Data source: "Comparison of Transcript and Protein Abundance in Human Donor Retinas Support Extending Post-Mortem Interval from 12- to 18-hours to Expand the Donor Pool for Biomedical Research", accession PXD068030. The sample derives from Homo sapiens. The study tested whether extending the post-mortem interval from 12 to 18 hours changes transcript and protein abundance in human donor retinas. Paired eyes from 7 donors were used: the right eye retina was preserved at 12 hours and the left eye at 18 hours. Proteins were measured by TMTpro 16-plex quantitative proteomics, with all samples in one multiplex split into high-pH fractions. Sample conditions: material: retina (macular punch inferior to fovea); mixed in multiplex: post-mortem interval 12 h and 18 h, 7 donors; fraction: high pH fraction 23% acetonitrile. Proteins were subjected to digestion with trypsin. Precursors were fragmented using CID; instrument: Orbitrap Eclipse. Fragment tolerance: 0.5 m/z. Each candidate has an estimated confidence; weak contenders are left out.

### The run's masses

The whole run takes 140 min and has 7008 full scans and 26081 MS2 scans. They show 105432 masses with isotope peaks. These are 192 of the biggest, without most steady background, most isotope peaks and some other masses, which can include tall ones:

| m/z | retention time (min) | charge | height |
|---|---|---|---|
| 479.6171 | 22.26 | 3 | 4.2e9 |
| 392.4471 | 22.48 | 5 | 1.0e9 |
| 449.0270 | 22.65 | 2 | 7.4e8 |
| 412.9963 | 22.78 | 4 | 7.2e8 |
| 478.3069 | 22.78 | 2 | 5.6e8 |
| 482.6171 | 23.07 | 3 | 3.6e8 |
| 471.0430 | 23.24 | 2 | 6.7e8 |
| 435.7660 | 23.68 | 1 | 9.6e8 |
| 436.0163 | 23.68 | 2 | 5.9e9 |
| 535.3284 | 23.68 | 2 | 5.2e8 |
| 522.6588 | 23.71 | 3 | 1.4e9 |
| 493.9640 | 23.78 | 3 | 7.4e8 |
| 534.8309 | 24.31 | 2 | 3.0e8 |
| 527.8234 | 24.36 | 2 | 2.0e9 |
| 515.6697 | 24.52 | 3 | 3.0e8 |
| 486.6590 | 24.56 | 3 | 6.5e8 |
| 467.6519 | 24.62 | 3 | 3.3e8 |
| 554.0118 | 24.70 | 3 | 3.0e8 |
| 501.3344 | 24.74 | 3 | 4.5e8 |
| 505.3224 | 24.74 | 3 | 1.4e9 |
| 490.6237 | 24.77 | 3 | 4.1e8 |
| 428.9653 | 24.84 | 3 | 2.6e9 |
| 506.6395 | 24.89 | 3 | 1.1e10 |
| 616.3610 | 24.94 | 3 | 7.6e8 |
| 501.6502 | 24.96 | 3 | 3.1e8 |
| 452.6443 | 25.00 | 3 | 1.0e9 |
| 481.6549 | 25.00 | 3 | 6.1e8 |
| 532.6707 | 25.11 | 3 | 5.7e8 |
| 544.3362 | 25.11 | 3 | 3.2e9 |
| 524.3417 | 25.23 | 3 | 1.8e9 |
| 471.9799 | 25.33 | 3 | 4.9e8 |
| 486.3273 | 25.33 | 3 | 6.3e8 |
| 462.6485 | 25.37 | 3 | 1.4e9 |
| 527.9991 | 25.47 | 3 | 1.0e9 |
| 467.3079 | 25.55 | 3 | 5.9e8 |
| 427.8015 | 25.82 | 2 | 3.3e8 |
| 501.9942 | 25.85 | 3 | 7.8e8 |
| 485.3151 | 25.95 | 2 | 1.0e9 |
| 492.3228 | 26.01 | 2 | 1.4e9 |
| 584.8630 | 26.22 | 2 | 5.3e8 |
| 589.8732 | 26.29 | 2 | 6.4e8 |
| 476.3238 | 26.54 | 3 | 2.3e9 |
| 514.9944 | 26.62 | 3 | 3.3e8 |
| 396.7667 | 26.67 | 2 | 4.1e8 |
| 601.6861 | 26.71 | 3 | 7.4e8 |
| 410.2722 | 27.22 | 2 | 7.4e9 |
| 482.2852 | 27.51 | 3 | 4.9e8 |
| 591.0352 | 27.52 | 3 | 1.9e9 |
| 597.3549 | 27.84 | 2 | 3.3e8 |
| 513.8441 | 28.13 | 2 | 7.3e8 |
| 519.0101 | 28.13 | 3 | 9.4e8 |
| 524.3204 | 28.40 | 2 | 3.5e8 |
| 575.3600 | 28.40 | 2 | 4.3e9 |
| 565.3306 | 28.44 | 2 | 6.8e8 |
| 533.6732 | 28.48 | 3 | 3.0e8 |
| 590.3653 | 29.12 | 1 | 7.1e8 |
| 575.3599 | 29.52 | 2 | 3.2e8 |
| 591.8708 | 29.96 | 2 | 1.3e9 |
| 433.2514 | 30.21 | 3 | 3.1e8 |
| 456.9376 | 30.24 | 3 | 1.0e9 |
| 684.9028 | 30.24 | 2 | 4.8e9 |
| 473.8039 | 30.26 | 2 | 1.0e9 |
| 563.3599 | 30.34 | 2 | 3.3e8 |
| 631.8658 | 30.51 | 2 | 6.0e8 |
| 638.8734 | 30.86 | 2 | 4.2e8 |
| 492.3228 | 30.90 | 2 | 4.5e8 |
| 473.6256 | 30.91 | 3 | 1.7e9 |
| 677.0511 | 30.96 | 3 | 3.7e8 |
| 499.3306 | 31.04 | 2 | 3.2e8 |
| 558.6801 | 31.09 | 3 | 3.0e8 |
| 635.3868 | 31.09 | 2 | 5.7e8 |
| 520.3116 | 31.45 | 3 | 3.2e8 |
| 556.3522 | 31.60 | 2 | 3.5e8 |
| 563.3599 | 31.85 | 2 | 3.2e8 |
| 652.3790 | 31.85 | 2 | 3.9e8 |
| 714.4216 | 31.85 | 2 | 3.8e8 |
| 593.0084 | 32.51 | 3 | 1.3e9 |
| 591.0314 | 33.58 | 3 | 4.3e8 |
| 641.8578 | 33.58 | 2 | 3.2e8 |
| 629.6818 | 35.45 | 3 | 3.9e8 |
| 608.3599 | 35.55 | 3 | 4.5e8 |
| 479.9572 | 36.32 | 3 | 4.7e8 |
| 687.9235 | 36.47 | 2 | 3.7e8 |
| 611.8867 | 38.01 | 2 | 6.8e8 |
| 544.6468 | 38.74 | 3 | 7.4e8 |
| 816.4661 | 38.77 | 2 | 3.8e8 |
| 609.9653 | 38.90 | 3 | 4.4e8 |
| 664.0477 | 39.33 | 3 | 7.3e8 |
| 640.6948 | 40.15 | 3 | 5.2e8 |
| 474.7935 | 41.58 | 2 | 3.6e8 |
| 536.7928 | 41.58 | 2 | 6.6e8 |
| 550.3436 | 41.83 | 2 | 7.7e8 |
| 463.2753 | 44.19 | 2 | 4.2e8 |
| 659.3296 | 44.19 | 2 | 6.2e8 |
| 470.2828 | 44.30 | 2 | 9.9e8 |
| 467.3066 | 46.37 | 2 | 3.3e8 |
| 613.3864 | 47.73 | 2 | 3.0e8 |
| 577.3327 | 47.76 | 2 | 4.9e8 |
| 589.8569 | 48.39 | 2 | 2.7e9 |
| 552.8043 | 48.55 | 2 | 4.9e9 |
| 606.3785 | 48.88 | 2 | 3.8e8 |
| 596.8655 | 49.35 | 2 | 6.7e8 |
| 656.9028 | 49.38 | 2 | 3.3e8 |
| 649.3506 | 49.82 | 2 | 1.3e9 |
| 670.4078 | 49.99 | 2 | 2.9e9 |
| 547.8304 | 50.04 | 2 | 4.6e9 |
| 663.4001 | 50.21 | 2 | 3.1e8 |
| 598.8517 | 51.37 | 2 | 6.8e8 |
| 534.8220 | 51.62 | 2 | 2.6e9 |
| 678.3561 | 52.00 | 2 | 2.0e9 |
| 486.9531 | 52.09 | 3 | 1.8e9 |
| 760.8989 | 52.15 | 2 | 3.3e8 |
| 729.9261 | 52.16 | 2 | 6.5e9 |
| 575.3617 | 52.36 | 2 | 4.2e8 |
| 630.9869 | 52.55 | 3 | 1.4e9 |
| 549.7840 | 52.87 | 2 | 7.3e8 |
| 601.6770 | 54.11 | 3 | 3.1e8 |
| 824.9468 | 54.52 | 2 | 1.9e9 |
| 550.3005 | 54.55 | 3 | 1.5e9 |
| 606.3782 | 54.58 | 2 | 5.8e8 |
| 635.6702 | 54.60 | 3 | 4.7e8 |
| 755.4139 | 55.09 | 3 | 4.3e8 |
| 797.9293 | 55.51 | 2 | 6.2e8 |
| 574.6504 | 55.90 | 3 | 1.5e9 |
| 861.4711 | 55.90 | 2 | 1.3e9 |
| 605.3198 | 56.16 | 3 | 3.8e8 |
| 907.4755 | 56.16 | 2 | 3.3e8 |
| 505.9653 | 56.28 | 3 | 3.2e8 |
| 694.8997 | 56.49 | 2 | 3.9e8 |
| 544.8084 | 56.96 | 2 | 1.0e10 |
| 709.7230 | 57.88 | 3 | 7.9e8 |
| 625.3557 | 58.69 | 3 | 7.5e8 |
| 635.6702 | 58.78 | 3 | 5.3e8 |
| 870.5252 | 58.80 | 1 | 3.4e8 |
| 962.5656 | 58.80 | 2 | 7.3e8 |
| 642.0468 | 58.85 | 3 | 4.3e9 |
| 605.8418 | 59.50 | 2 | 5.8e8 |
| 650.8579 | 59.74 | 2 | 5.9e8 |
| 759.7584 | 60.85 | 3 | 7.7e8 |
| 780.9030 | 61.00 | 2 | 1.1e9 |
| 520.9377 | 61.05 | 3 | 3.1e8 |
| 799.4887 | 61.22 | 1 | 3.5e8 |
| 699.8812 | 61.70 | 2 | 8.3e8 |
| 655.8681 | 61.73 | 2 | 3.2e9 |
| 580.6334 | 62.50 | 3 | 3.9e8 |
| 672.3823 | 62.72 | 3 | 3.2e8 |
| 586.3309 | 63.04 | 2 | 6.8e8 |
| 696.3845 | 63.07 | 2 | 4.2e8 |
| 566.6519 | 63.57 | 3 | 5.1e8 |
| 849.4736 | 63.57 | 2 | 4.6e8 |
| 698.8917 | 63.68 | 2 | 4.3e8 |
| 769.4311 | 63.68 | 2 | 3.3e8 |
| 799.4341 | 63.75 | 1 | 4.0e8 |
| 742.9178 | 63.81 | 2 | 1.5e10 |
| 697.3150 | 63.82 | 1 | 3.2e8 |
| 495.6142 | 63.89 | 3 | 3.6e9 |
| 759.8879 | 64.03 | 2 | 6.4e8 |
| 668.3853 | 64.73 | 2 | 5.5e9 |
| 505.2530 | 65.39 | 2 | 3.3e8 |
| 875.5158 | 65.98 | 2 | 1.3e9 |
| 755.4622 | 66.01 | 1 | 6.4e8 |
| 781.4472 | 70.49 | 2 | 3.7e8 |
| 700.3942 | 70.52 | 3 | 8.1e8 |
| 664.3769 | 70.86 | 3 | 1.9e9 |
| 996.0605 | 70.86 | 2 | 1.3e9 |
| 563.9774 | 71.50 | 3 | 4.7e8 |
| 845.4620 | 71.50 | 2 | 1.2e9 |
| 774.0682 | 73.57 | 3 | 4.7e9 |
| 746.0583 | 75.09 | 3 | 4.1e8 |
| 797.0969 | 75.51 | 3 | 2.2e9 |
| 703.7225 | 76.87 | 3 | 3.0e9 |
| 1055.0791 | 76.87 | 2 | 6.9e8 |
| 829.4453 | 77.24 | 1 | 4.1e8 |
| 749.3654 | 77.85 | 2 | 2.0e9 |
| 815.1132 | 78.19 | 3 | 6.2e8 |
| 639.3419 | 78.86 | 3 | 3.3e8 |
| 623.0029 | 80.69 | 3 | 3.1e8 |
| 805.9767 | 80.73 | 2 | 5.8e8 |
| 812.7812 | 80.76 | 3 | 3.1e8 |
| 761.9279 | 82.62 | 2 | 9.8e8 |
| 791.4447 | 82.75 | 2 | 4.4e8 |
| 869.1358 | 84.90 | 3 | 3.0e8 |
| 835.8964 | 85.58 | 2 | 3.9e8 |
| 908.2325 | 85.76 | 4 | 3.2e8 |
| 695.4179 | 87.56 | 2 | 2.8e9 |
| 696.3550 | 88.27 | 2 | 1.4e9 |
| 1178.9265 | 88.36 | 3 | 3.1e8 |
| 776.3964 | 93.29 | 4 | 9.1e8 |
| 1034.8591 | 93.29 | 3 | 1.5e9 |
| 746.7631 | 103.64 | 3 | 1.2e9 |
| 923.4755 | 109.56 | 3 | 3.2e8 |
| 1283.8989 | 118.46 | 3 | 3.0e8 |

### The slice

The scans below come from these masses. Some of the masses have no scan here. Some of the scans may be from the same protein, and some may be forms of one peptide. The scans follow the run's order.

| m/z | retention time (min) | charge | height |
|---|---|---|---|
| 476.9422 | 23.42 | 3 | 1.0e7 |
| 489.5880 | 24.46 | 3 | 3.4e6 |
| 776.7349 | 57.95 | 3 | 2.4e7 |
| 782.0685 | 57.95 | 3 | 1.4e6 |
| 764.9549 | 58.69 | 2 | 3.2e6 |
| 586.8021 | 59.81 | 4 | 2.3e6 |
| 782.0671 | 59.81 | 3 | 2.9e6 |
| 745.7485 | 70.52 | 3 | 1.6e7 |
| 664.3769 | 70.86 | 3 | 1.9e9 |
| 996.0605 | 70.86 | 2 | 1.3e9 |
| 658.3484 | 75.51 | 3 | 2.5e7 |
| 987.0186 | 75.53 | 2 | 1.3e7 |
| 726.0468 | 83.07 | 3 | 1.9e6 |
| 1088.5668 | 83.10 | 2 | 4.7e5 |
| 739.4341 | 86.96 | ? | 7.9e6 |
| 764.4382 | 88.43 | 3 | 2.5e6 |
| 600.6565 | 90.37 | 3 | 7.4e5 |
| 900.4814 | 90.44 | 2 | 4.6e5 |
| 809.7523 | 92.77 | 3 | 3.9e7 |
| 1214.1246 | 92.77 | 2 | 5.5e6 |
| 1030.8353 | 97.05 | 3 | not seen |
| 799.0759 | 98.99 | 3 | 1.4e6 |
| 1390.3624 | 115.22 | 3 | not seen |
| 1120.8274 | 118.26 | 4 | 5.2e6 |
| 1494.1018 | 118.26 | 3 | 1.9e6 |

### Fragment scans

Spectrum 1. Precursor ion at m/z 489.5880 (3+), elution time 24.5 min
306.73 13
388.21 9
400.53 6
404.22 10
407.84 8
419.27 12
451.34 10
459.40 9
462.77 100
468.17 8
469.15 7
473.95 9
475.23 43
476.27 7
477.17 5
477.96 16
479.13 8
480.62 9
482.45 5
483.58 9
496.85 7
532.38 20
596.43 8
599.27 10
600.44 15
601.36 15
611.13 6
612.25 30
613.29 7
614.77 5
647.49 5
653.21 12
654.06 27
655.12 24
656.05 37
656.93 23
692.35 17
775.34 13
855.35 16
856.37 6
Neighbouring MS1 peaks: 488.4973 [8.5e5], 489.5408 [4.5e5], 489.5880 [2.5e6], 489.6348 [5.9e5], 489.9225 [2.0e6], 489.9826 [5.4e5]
Best match: (tmtpro)-NLC(cam)YHAQTR
ID confidence: very strong, 99%
Protein: E3 ubiquitin-protein ligase HUWE1 (HUWE1, Q7Z6Z7)
Fragment matches: 404.22: y(3), 475.23: y(4), 612.25: y(5), 306.73: y(5)^2, 775.34: y(6), 388.21: y(6)^2, 468.17: y(7)^2, 419.27: b(1), 692.35: b(3), 855.35: b(4), 496.85: b(5)^2, 596.43: b(7)^2, 532.38: b(2) or b(6)^2, 483.58: precursor-H2O^3, 476.27: y(4) M+1, 613.29: y(5) M+1, 856.37: b(4) M+1

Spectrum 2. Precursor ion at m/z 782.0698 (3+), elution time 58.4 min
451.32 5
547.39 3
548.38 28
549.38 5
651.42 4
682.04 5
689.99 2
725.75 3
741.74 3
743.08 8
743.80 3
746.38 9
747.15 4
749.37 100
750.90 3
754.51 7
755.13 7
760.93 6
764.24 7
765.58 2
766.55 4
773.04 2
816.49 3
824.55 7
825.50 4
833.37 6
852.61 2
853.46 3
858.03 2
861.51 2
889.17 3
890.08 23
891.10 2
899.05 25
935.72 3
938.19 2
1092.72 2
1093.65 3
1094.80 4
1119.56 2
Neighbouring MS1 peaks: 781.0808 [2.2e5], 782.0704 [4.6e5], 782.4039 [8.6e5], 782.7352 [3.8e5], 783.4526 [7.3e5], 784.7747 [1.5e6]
Best match: (tmtpro)-LMHM(ox)ADTIEEGTM(ox)PK(tmtpro)
ID confidence: weak, 60%
Other candidates: (tmtpro)-LM(ox)HMADTIEEGTM(ox)PK(tmtpro) [very weak, 30%]
Protein: Guanine nucleotide-binding protein G(t) subunit alpha-1 (GNAT1, P11488)
Fragment matches (first sequence): 451.32: y(1), 548.38: y(2), 853.46: y(5), 833.37: b(4), 682.04: b(9)^2, 746.38: b(10)^2, 899.05: b(13)^2, 890.08: b(13)-H2O^2 or y(13)-NH3^2

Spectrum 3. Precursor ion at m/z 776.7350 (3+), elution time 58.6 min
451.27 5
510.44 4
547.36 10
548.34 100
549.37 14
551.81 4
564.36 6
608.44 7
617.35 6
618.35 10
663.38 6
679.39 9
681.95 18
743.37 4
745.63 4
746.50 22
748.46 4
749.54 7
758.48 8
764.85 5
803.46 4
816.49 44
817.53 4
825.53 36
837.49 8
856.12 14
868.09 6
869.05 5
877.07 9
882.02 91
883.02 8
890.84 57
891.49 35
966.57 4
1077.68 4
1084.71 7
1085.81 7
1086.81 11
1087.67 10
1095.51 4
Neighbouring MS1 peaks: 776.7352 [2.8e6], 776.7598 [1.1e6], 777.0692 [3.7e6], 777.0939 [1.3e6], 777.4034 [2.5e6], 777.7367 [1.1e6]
Best match: (tmtpro)-LM(ox)HMADTIEEGTMPK(tmtpro)
ID confidence: weak, 60%
Other candidates: (tmtpro)-LMHM(ox)ADTIEEGTMPK(tmtpro) [very weak, 35%]
Protein: Guanine nucleotide-binding protein G(t) subunit alpha-1 (GNAT1, P11488)
Fragment matches (first sequence): 451.27: y(1), 548.34: y(2), 679.39: y(3), 837.49: y(5), 966.57: y(6), 1095.51: y(7), 748.46: y(11)^2, 510.44: b(6)^2, 617.35: b(8)^2, 681.95: b(9)^2, 746.50: b(10)^2, 825.53: b(12)^2, 890.84: b(13)^2, 547.36: b(2)-H2O, 816.49: b(12)-H2O^2, 882.02: b(13)-H2O^2 or y(13)^2, 549.37: y(2) M+1

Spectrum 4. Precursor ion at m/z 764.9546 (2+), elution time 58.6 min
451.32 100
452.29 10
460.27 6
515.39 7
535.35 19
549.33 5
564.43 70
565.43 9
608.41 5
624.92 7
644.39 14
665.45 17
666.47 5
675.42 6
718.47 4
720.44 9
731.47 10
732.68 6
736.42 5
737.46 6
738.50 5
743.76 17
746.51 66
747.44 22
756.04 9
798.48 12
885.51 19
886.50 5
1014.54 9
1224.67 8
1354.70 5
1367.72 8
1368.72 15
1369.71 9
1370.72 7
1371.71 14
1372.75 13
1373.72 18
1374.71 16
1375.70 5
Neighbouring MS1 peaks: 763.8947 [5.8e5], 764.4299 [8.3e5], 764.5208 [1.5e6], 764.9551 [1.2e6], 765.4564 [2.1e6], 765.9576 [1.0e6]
Best match: (tmtpro)-PIESPGGSVLLR
ID confidence: very strong, 99%
Protein: E3 ubiquitin-protein ligase HUWE1 (HUWE1, Q7Z6Z7)
Fragment matches: 798.48: y(8), 1014.54: y(10), 564.43: y(11)^2, 515.39: b(2), 731.47: b(4), 1354.70: b(11), 1224.67: b(10)-NH3, 644.39: b(3) or y(6), 885.51: y(9) or b(6), 756.04: precursor-H2O^2

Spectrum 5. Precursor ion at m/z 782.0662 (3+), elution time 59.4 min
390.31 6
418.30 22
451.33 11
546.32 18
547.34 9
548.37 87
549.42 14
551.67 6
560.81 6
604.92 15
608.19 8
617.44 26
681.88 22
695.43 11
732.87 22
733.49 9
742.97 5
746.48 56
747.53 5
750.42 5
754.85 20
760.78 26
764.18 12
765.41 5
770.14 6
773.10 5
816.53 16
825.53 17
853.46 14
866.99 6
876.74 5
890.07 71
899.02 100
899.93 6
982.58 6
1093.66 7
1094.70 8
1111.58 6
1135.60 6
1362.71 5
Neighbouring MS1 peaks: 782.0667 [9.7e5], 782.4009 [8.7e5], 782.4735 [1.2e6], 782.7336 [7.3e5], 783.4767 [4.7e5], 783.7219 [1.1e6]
Best match: (tmtpro)-LMHM(ox)ADTIEEGTM(ox)PK(tmtpro)
ID confidence: strong, 85%
Other candidates: (tmtpro)-LM(ox)HMADTIEEGTM(ox)PK(tmtpro) [very weak, 15%]
Protein: Guanine nucleotide-binding protein G(t) subunit alpha-1 (GNAT1, P11488)
Fragment matches (first sequence): 451.33: y(1), 548.37: y(2), 695.43: y(3), 853.46: y(5), 982.58: y(6), 1111.58: y(7), 418.30: b(1), 560.81: b(7)^2, 617.44: b(8)^2, 1362.71: b(9), 681.88: b(9)^2, 746.48: b(10)^2, 825.53: b(12)^2, 1093.66: y(7)-H2O, 816.53: b(12)-H2O^2, 390.31: a(1)

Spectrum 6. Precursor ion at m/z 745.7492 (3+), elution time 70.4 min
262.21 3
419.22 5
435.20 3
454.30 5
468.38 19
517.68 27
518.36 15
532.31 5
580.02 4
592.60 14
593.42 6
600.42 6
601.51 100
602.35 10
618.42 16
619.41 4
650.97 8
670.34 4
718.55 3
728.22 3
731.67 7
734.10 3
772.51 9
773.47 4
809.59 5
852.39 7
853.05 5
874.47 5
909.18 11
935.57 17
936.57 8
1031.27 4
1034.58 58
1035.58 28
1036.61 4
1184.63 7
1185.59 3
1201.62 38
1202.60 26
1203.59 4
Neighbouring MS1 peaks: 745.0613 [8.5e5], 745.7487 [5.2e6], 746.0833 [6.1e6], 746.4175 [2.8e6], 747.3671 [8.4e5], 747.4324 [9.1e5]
Best match: (tmtpro)-LVTPGYVPTEQDVLR(cit)SR
ID confidence: strong, 90%
Protein: Guanine nucleotide-binding protein G(t) subunit alpha-1 (GNAT1, P11488)
Fragment matches: 262.21: y(2), 419.22: y(3), 532.31: y(4), 874.47: y(7), 1201.62: y(10), 601.51: y(10)^2, 650.97: y(11)^2, 809.59: y(14)^2, 618.42: b(3), 772.51: b(5), 935.57: b(6), 468.38: b(6)^2, 1034.58: b(7), 852.39: b(13)^2, 909.18: b(14)^2, 1031.27: b(16)^2, 1184.63: y(10)-NH3, 592.60: y(10)-H2O^2, 600.42: b(3)-H2O, 619.41: b(3) M+1, 773.47: b(5) M+1, 936.57: b(6) M+1, 1035.58: b(7) M+1, 1185.59: y(10)-NH3 M+1, 1202.60: y(10) M+1

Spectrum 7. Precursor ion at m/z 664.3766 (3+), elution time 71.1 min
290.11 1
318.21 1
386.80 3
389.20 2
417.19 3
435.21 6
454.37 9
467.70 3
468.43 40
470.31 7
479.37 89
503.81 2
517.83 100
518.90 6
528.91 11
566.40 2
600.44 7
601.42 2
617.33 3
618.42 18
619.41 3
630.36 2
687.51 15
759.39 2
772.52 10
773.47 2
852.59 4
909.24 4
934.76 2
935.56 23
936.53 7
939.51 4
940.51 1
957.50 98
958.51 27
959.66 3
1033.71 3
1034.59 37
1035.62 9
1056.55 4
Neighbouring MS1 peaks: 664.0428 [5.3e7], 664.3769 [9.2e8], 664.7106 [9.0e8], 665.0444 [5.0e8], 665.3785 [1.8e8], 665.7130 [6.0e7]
Against scan 6, this peptide measures about 244.12 Da lighter. Recurring here: that scan's b(3), b(5), b(6), b(6)^2, b(7), b(13)^2 and b(14)^2. Shifted by that mass, divided by the ion's charge: scan 6's y(7) to 630.36 (y(5) here), y(10) to 957.50 (y(8) here), y(10)^2 to 479.37 (y(8)^2 here), y(11)^2 to 528.91 (y(9)^2 here).
Best match: (tmtpro)-LVTPGYVPTEQDVLR
ID confidence: very strong, 99%
Protein: Guanine nucleotide-binding protein G(t) subunit alpha-1 (GNAT1, P11488)
Fragment matches: 630.36: y(5), 759.39: y(6), 957.50: y(8), 479.37: y(8)^2, 1056.55: y(9), 528.91: y(9)^2, 618.42: b(3), 772.52: b(5), 386.80: b(5)^2, 935.56: b(6), 468.43: b(6)^2, 1034.59: b(7), 517.83: b(7)^2, 617.33: b(9)^2, 852.59: b(13)^2, 909.24: b(14)^2, 939.51: y(8)-H2O, 470.31: y(8)-H2O^2, 600.44: b(3)-H2O, 687.51: y(12)^2 or a(4), 601.42: b(3)-H2O M+1, 619.41: b(3) M+1, 773.47: b(5) M+1, 936.53: b(6) M+1, 940.51: y(8)-H2O M+1, 958.51: y(8) M+1, 1035.62: b(7) M+1

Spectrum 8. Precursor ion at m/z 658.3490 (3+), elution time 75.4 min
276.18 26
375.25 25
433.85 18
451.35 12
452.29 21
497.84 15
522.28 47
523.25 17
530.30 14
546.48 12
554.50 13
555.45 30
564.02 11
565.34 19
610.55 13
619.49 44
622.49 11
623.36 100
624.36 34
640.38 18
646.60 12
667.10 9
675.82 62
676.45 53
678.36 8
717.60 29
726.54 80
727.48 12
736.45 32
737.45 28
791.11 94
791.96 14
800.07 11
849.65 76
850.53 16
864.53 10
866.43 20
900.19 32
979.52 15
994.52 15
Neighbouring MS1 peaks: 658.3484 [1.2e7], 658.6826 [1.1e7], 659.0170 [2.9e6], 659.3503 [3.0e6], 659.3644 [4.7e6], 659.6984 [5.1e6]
Best match: (tmtpro)-FLGDEQDQITFVTR
ID confidence: very strong, 99%
Protein: E3 ubiquitin-protein ligase HUWE1 (HUWE1, Q7Z6Z7)
Fragment matches: 276.18: y(2), 375.25: y(3), 522.28: y(4), 623.36: y(5), 736.45: y(6), 864.53: y(7), 979.52: y(8), 554.50: y(9)^2, 676.45: y(11)^2, 452.29: b(1), 565.34: b(2), 622.49: b(3), 866.43: b(5), 433.85: b(5)^2, 994.52: b(6), 555.45: b(7)^2, 619.49: b(8)^2, 675.82: b(9)^2, 726.54: b(10)^2, 800.07: b(11)^2, 849.65: b(12)^2, 900.19: b(13)^2, 546.48: b(7)-H2O^2, 717.60: b(10)-H2O^2, 791.11: b(11)-H2O^2, 610.55: b(8)-H2O^2 or y(10)-NH3^2, 523.25: y(4) M+1, 624.36: y(5) M+1

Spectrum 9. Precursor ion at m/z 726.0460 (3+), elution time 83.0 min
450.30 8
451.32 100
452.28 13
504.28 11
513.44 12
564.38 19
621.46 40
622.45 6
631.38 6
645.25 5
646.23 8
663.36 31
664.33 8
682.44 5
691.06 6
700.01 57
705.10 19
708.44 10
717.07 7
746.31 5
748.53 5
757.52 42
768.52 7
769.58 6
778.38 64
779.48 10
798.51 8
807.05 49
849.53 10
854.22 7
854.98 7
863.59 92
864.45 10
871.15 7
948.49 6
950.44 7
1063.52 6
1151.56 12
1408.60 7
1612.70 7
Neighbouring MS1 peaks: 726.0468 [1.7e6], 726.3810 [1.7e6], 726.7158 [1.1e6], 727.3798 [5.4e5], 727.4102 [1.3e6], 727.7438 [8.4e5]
Best match: NASYNLDPYIQEFGIK(tmtpro)
ID confidence: very strong, 99%
Protein: Protein argonaute-1 (AGO1, Q9UL18)
Fragment matches: 451.32: y(1), 564.38: y(2), 621.46: y(3), 768.52: y(4), 513.44: y(6)^2, 700.01: y(9)^2, 757.52: y(10)^2, 871.15: y(12)^2, 663.36: b(6), 1151.56: b(10), 1408.60: b(12), 705.10: b(12)^2, 1612.70: b(14), 807.05: b(14)^2, 863.59: b(15)^2, 691.06: y(9)-H2O^2, 748.53: y(10)-H2O^2, 645.25: b(6)-H2O, 646.23: b(6)-NH3, 631.38: b(11)-H2O^2, 778.38: b(7) or b(13)^2, 452.28: y(1) M+1, 622.45: y(3) M+1, 664.33: b(6) M+1

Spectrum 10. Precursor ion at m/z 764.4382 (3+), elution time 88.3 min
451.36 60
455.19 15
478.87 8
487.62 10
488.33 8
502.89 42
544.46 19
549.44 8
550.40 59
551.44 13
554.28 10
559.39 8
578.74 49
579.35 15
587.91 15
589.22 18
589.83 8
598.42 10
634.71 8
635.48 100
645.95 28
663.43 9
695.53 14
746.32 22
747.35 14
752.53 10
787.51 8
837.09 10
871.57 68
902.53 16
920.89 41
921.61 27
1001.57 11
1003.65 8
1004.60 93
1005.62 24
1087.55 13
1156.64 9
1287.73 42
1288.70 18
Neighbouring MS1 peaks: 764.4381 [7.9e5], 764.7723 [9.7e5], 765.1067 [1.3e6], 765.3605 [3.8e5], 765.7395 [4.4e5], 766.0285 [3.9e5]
Best match: (tmtpro)-QPEDSLLSLPEDIVK(tmtpro)
ID confidence: strong, 90%
Protein: Adenylate cyclase type 8 (ADCY8, P40145)
Fragment matches: 451.36: y(1), 550.40: y(2), 663.43: y(3), 1004.60: y(6), 502.89: y(6)^2, 559.39: y(7)^2, 1087.55: b(7), 544.46: b(7)^2, 587.91: b(8)^2, 1287.73: b(9), 871.57: b(13)^2, 920.89: b(14)^2, 1156.64: b(8)-H2O, 578.74: b(8)-H2O^2, 635.48: b(9)-H2O^2, 551.44: y(2) M+1, 1005.62: y(6) M+1, 1288.70: b(9) M+1

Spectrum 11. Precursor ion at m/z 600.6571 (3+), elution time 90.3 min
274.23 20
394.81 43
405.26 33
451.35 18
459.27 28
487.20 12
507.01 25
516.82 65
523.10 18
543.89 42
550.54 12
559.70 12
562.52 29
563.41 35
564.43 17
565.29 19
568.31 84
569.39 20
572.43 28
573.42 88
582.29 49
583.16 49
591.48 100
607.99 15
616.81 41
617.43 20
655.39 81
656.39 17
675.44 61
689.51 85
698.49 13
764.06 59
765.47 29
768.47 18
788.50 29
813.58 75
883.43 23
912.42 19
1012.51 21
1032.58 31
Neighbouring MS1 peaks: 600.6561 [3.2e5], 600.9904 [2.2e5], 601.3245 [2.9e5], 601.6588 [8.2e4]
Best match: (tmtpro)-QEIIEDLSYMVR
ID confidence: very strong, 99%
Protein: Protein argonaute-1 (AGO1, Q9UL18)
Fragment matches: 274.23: y(2), 405.26: y(3), 568.31: y(4), 655.39: y(5), 768.47: y(6), 883.43: y(7), 1012.51: y(8), 507.01: y(8)^2, 563.41: y(9)^2, 675.44: b(3), 788.50: b(4), 459.27: b(5)^2, 1032.58: b(6), 516.82: b(6)^2, 573.42: b(7)^2, 616.81: b(8)^2, 698.49: b(9)^2, 764.06: b(10)^2, 813.58: b(11)^2, 607.99: b(8)-H2O^2, 689.51: b(9)-H2O^2, 569.39: y(4) M+1, 656.39: y(5) M+1

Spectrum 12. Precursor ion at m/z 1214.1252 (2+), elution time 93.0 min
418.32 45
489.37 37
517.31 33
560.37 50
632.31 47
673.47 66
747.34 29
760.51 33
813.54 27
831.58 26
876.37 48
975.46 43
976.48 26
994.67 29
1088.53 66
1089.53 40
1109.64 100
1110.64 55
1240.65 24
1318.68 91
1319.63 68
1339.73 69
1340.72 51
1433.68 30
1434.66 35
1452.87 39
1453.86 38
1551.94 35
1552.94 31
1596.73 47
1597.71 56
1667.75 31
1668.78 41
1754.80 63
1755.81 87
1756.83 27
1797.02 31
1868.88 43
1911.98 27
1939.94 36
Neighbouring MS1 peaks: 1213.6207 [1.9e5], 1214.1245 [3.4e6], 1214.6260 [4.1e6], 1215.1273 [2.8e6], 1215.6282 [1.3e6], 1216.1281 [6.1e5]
Best match: (tmtpro)-IAALSAYDMVLVEDDEVNR
ID confidence: very strong, 99%
Protein: Guanine nucleotide-binding protein G(t) subunit alpha-1 (GNAT1, P11488)
Fragment matches: 517.31: y(4), 632.31: y(5), 747.34: y(6), 876.37: y(7), 975.46: y(8), 1088.53: y(9), 1318.68: y(11), 1433.68: y(12), 1596.73: y(13), 1667.75: y(14), 1754.80: y(15), 418.32: b(1), 489.37: b(2), 560.37: b(3), 673.47: b(4), 760.51: b(5), 831.58: b(6), 994.67: b(7), 1109.64: b(8), 1240.65: b(9), 1339.73: b(10), 1452.87: b(11), 1551.94: b(12), 813.54: b(6)-H2O, 976.48: y(8) M+1, 1089.53: y(9) M+1, 1110.64: b(8) M+1, 1319.63: y(11) M+1, 1340.72: b(10) M+1, 1453.86: b(11) M+1, 1552.94: b(12) M+1, 1597.71: y(13) M+1

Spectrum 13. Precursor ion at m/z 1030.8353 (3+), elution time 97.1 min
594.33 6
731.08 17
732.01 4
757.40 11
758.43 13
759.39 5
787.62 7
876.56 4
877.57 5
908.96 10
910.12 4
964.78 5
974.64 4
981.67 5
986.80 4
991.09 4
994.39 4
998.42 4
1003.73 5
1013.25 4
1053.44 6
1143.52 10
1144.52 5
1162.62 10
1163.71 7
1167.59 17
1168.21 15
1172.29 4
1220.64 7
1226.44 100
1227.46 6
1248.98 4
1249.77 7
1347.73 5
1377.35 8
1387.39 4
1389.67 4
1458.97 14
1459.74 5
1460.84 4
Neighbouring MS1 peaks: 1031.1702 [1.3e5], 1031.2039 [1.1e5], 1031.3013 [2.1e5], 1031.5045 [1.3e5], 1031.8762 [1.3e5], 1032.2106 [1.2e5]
Best match: (tmtpro)-P(ox)GVMTQEVGQLLQDMGDDVYQQYR
ID confidence: weak, 55%
Other candidates: (tmtpro)-PGVM(ox)TQEVGQLLQDMGDDVYQQYR [very weak, 35%]
Protein: E3 ubiquitin-protein ligase HUWE1 (HUWE1, Q7Z6Z7)
Fragment matches (first sequence): 594.33: y(4), 757.40: y(5), 1143.52: y(9), 1389.67: y(11), 1162.62: b(8), 1347.73: b(10), 1460.84: b(11), 731.08: b(11)^2, 787.62: b(12)^2, 908.96: b(14)^2, 974.64: b(15)^2, 1167.59: b(19)^2, 1377.35: b(22)^2, 1458.97: b(23)^2, 1144.52: y(9) M+1, 1163.71: b(8) M+1

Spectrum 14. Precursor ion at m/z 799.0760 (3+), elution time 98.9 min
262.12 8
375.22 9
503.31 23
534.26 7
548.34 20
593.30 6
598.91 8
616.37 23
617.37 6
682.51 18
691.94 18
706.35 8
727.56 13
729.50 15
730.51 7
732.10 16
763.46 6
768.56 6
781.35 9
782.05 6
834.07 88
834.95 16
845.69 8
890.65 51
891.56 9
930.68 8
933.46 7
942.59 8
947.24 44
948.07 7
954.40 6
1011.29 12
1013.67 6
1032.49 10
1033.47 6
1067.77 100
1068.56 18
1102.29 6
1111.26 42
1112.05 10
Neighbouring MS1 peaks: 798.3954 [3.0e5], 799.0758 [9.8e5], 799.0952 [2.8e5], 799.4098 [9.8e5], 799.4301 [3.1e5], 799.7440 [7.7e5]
Best match: (tmtpro)-SC(cam)SEEGLEDAANVLLQLSR
ID confidence: very strong, 99%
Protein: E3 ubiquitin-protein ligase HUWE1 (HUWE1, Q7Z6Z7)
Fragment matches: 262.12: y(2), 375.22: y(3), 503.31: y(4), 616.37: y(5), 729.50: y(6), 942.59: y(8), 1013.67: y(9), 768.56: b(4), 954.40: b(6), 598.91: b(8)^2, 691.94: b(10)^2, 727.56: b(11)^2, 834.07: b(13)^2, 890.65: b(14)^2, 947.24: b(15)^2, 1011.29: b(16)^2, 1067.77: b(17)^2, 1111.26: b(18)^2, 1102.29: b(18)-H2O^2, 617.37: y(5) M+1, 730.51: y(6) M+1

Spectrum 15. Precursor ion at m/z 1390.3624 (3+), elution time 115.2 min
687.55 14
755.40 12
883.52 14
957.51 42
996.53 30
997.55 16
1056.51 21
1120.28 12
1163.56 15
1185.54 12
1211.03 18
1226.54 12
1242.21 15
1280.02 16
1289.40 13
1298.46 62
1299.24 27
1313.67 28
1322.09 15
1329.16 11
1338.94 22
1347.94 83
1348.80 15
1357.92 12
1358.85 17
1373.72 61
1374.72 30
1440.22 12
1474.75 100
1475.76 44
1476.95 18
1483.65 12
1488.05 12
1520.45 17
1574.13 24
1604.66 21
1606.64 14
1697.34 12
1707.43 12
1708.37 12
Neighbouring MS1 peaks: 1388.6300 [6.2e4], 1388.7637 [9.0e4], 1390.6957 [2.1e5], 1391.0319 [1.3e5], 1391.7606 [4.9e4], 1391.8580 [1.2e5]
Best match: (tmtpro)-ASEYQLN(deam)DSAGYYLSDLERLVTPGYVPTEQDVLR with an M+2 precursor
ID confidence: strong, 85%
Protein: Guanine nucleotide-binding protein G(t) subunit alpha-1 (GNAT1, P11488)
Fragment matches: 957.51: y(8), 1056.51: y(9), 1373.72: y(12), 687.55: y(12)^2, 1474.75: y(13), 755.40: b(4), 883.52: b(5), 996.53: b(6), 1226.54: b(8), 1313.67: b(9), 1604.66: b(12), 997.55: b(6) M+1, 1374.72: y(12) M+1, 1475.76: y(13) M+1

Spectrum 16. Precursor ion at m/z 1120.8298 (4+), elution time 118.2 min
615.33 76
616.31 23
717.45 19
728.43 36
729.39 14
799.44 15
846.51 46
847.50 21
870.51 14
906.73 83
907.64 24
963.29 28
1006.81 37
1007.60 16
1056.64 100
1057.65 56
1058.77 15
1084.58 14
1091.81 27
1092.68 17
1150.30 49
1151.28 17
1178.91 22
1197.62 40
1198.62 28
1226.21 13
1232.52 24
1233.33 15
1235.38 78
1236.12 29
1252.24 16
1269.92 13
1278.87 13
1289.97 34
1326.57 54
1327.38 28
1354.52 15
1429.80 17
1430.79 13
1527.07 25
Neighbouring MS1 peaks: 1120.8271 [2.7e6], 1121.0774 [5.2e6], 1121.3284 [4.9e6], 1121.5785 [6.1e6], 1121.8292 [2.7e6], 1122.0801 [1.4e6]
Best match: (tmtpro)-GILEEPLPSTSSEEEDPLAGISLPEGVDPSFLAALPDDIR
ID confidence: strong, 90%
Protein: E3 ubiquitin-protein ligase HUWE1 (HUWE1, Q7Z6Z7)
Fragment matches: 615.33: y(5), 728.43: y(6), 799.44: y(7), 870.51: y(8), 1429.80: y(13), 906.73: y(17)^2, 963.29: y(18)^2, 1006.81: y(19)^2, 1091.81: y(21)^2, 1232.52: y(24)^2, 1289.97: y(25)^2, 1354.52: y(26)^2, 1527.07: y(29)^2, 717.45: b(4), 846.51: b(5), 1056.64: b(7), 1150.30: b(19)^2, 1178.91: b(20)^2, 1235.38: b(21)^2, 1278.87: b(22)^2, 1226.21: b(21)-H2O^2, 1269.92: b(22)-H2O^2, 616.31: y(5) M+1, 729.39: y(6) M+1, 847.50: b(5) M+1, 1057.65: b(7) M+1, 1430.79: y(13) M+1

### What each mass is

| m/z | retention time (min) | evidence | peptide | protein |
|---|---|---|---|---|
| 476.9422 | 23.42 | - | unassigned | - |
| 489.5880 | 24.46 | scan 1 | (tmtpro)-NLC(cam)YHAQTR | HUWE1 |
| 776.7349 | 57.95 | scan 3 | (tmtpro)-LM(ox)HMADTIEEGTMPK(tmtpro) (site uncertain) | GNAT1 |
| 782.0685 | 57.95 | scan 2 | (tmtpro)-LMHM(ox)ADTIEEGTM(ox)PK(tmtpro) (site uncertain) | GNAT1 |
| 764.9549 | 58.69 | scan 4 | (tmtpro)-PIESPGGSVLLR | HUWE1 |
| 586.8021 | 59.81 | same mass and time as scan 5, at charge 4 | (tmtpro)-LMHM(ox)ADTIEEGTM(ox)PK(tmtpro) (site uncertain) | GNAT1 |
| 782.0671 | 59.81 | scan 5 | (tmtpro)-LMHM(ox)ADTIEEGTM(ox)PK(tmtpro) (site uncertain) | GNAT1 |
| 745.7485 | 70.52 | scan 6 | (tmtpro)-LVTPGYVPTEQDVLR(cit)SR | GNAT1 |
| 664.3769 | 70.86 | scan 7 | (tmtpro)-LVTPGYVPTEQDVLR | GNAT1 |
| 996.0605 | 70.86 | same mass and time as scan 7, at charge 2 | (tmtpro)-LVTPGYVPTEQDVLR | GNAT1 |
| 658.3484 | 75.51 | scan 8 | (tmtpro)-FLGDEQDQITFVTR | HUWE1 |
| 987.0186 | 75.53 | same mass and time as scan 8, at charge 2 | (tmtpro)-FLGDEQDQITFVTR | HUWE1 |
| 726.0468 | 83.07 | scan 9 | NASYNLDPYIQEFGIK(tmtpro) | AGO1 |
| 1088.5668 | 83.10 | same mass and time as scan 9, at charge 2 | NASYNLDPYIQEFGIK(tmtpro) | AGO1 |
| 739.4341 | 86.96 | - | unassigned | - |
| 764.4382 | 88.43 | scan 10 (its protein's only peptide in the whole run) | (tmtpro)-QPEDSLLSLPEDIVK(tmtpro) | ADCY8 (rests on one peptide) |
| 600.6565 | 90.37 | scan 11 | (tmtpro)-QEIIEDLSYMVR | AGO1 |
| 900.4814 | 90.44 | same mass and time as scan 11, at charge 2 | (tmtpro)-QEIIEDLSYMVR | AGO1 |
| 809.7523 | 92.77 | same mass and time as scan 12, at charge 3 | (tmtpro)-IAALSAYDMVLVEDDEVNR | GNAT1 |
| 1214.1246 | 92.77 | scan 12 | (tmtpro)-IAALSAYDMVLVEDDEVNR | GNAT1 |
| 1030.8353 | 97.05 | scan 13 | (tmtpro)-P(ox)GVMTQEVGQLLQDMGDDVYQQYR (site uncertain) | HUWE1 |
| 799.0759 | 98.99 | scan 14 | (tmtpro)-SC(cam)SEEGLEDAANVLLQLSR | HUWE1 |
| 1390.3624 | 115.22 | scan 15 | (tmtpro)-ASEYQLN(deam)DSAGYYLSDLERLVTPGYVPTEQDVLR with an M+2 precursor | GNAT1 |
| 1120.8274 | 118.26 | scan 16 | (tmtpro)-GILEEPLPSTSSEEEDPLAGISLPEGVDPSFLAALPDDIR | HUWE1 |
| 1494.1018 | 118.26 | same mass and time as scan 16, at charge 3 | (tmtpro)-GILEEPLPSTSSEEEDPLAGISLPEGVDPSFLAALPDDIR | HUWE1 |

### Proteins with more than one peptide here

- Scans 1, 4, 8, 13, 14 and 16: 6 peptides of E3 ubiquitin-protein ligase HUWE1 (HUWE1, Q7Z6Z7). These scans cover residues 418-431, 861-872, 1969-1992, 2942-2981, 3211-3219 and 3592-3610 of its 4374 residues.
- Scans 2, 3, 5, 6, 7, 12 and 15: 5 peptides of Guanine nucleotide-binding protein G(t) subunit alpha-1 (GNAT1, P11488). These scans cover residues 103-117, 139-174 and 220-238 of its 350 residues.
- Scans 9 and 11: 2 peptides of Protein argonaute-1 (AGO1, Q9UL18). These scans cover residues 383-398 and 634-645 of its 857 residues.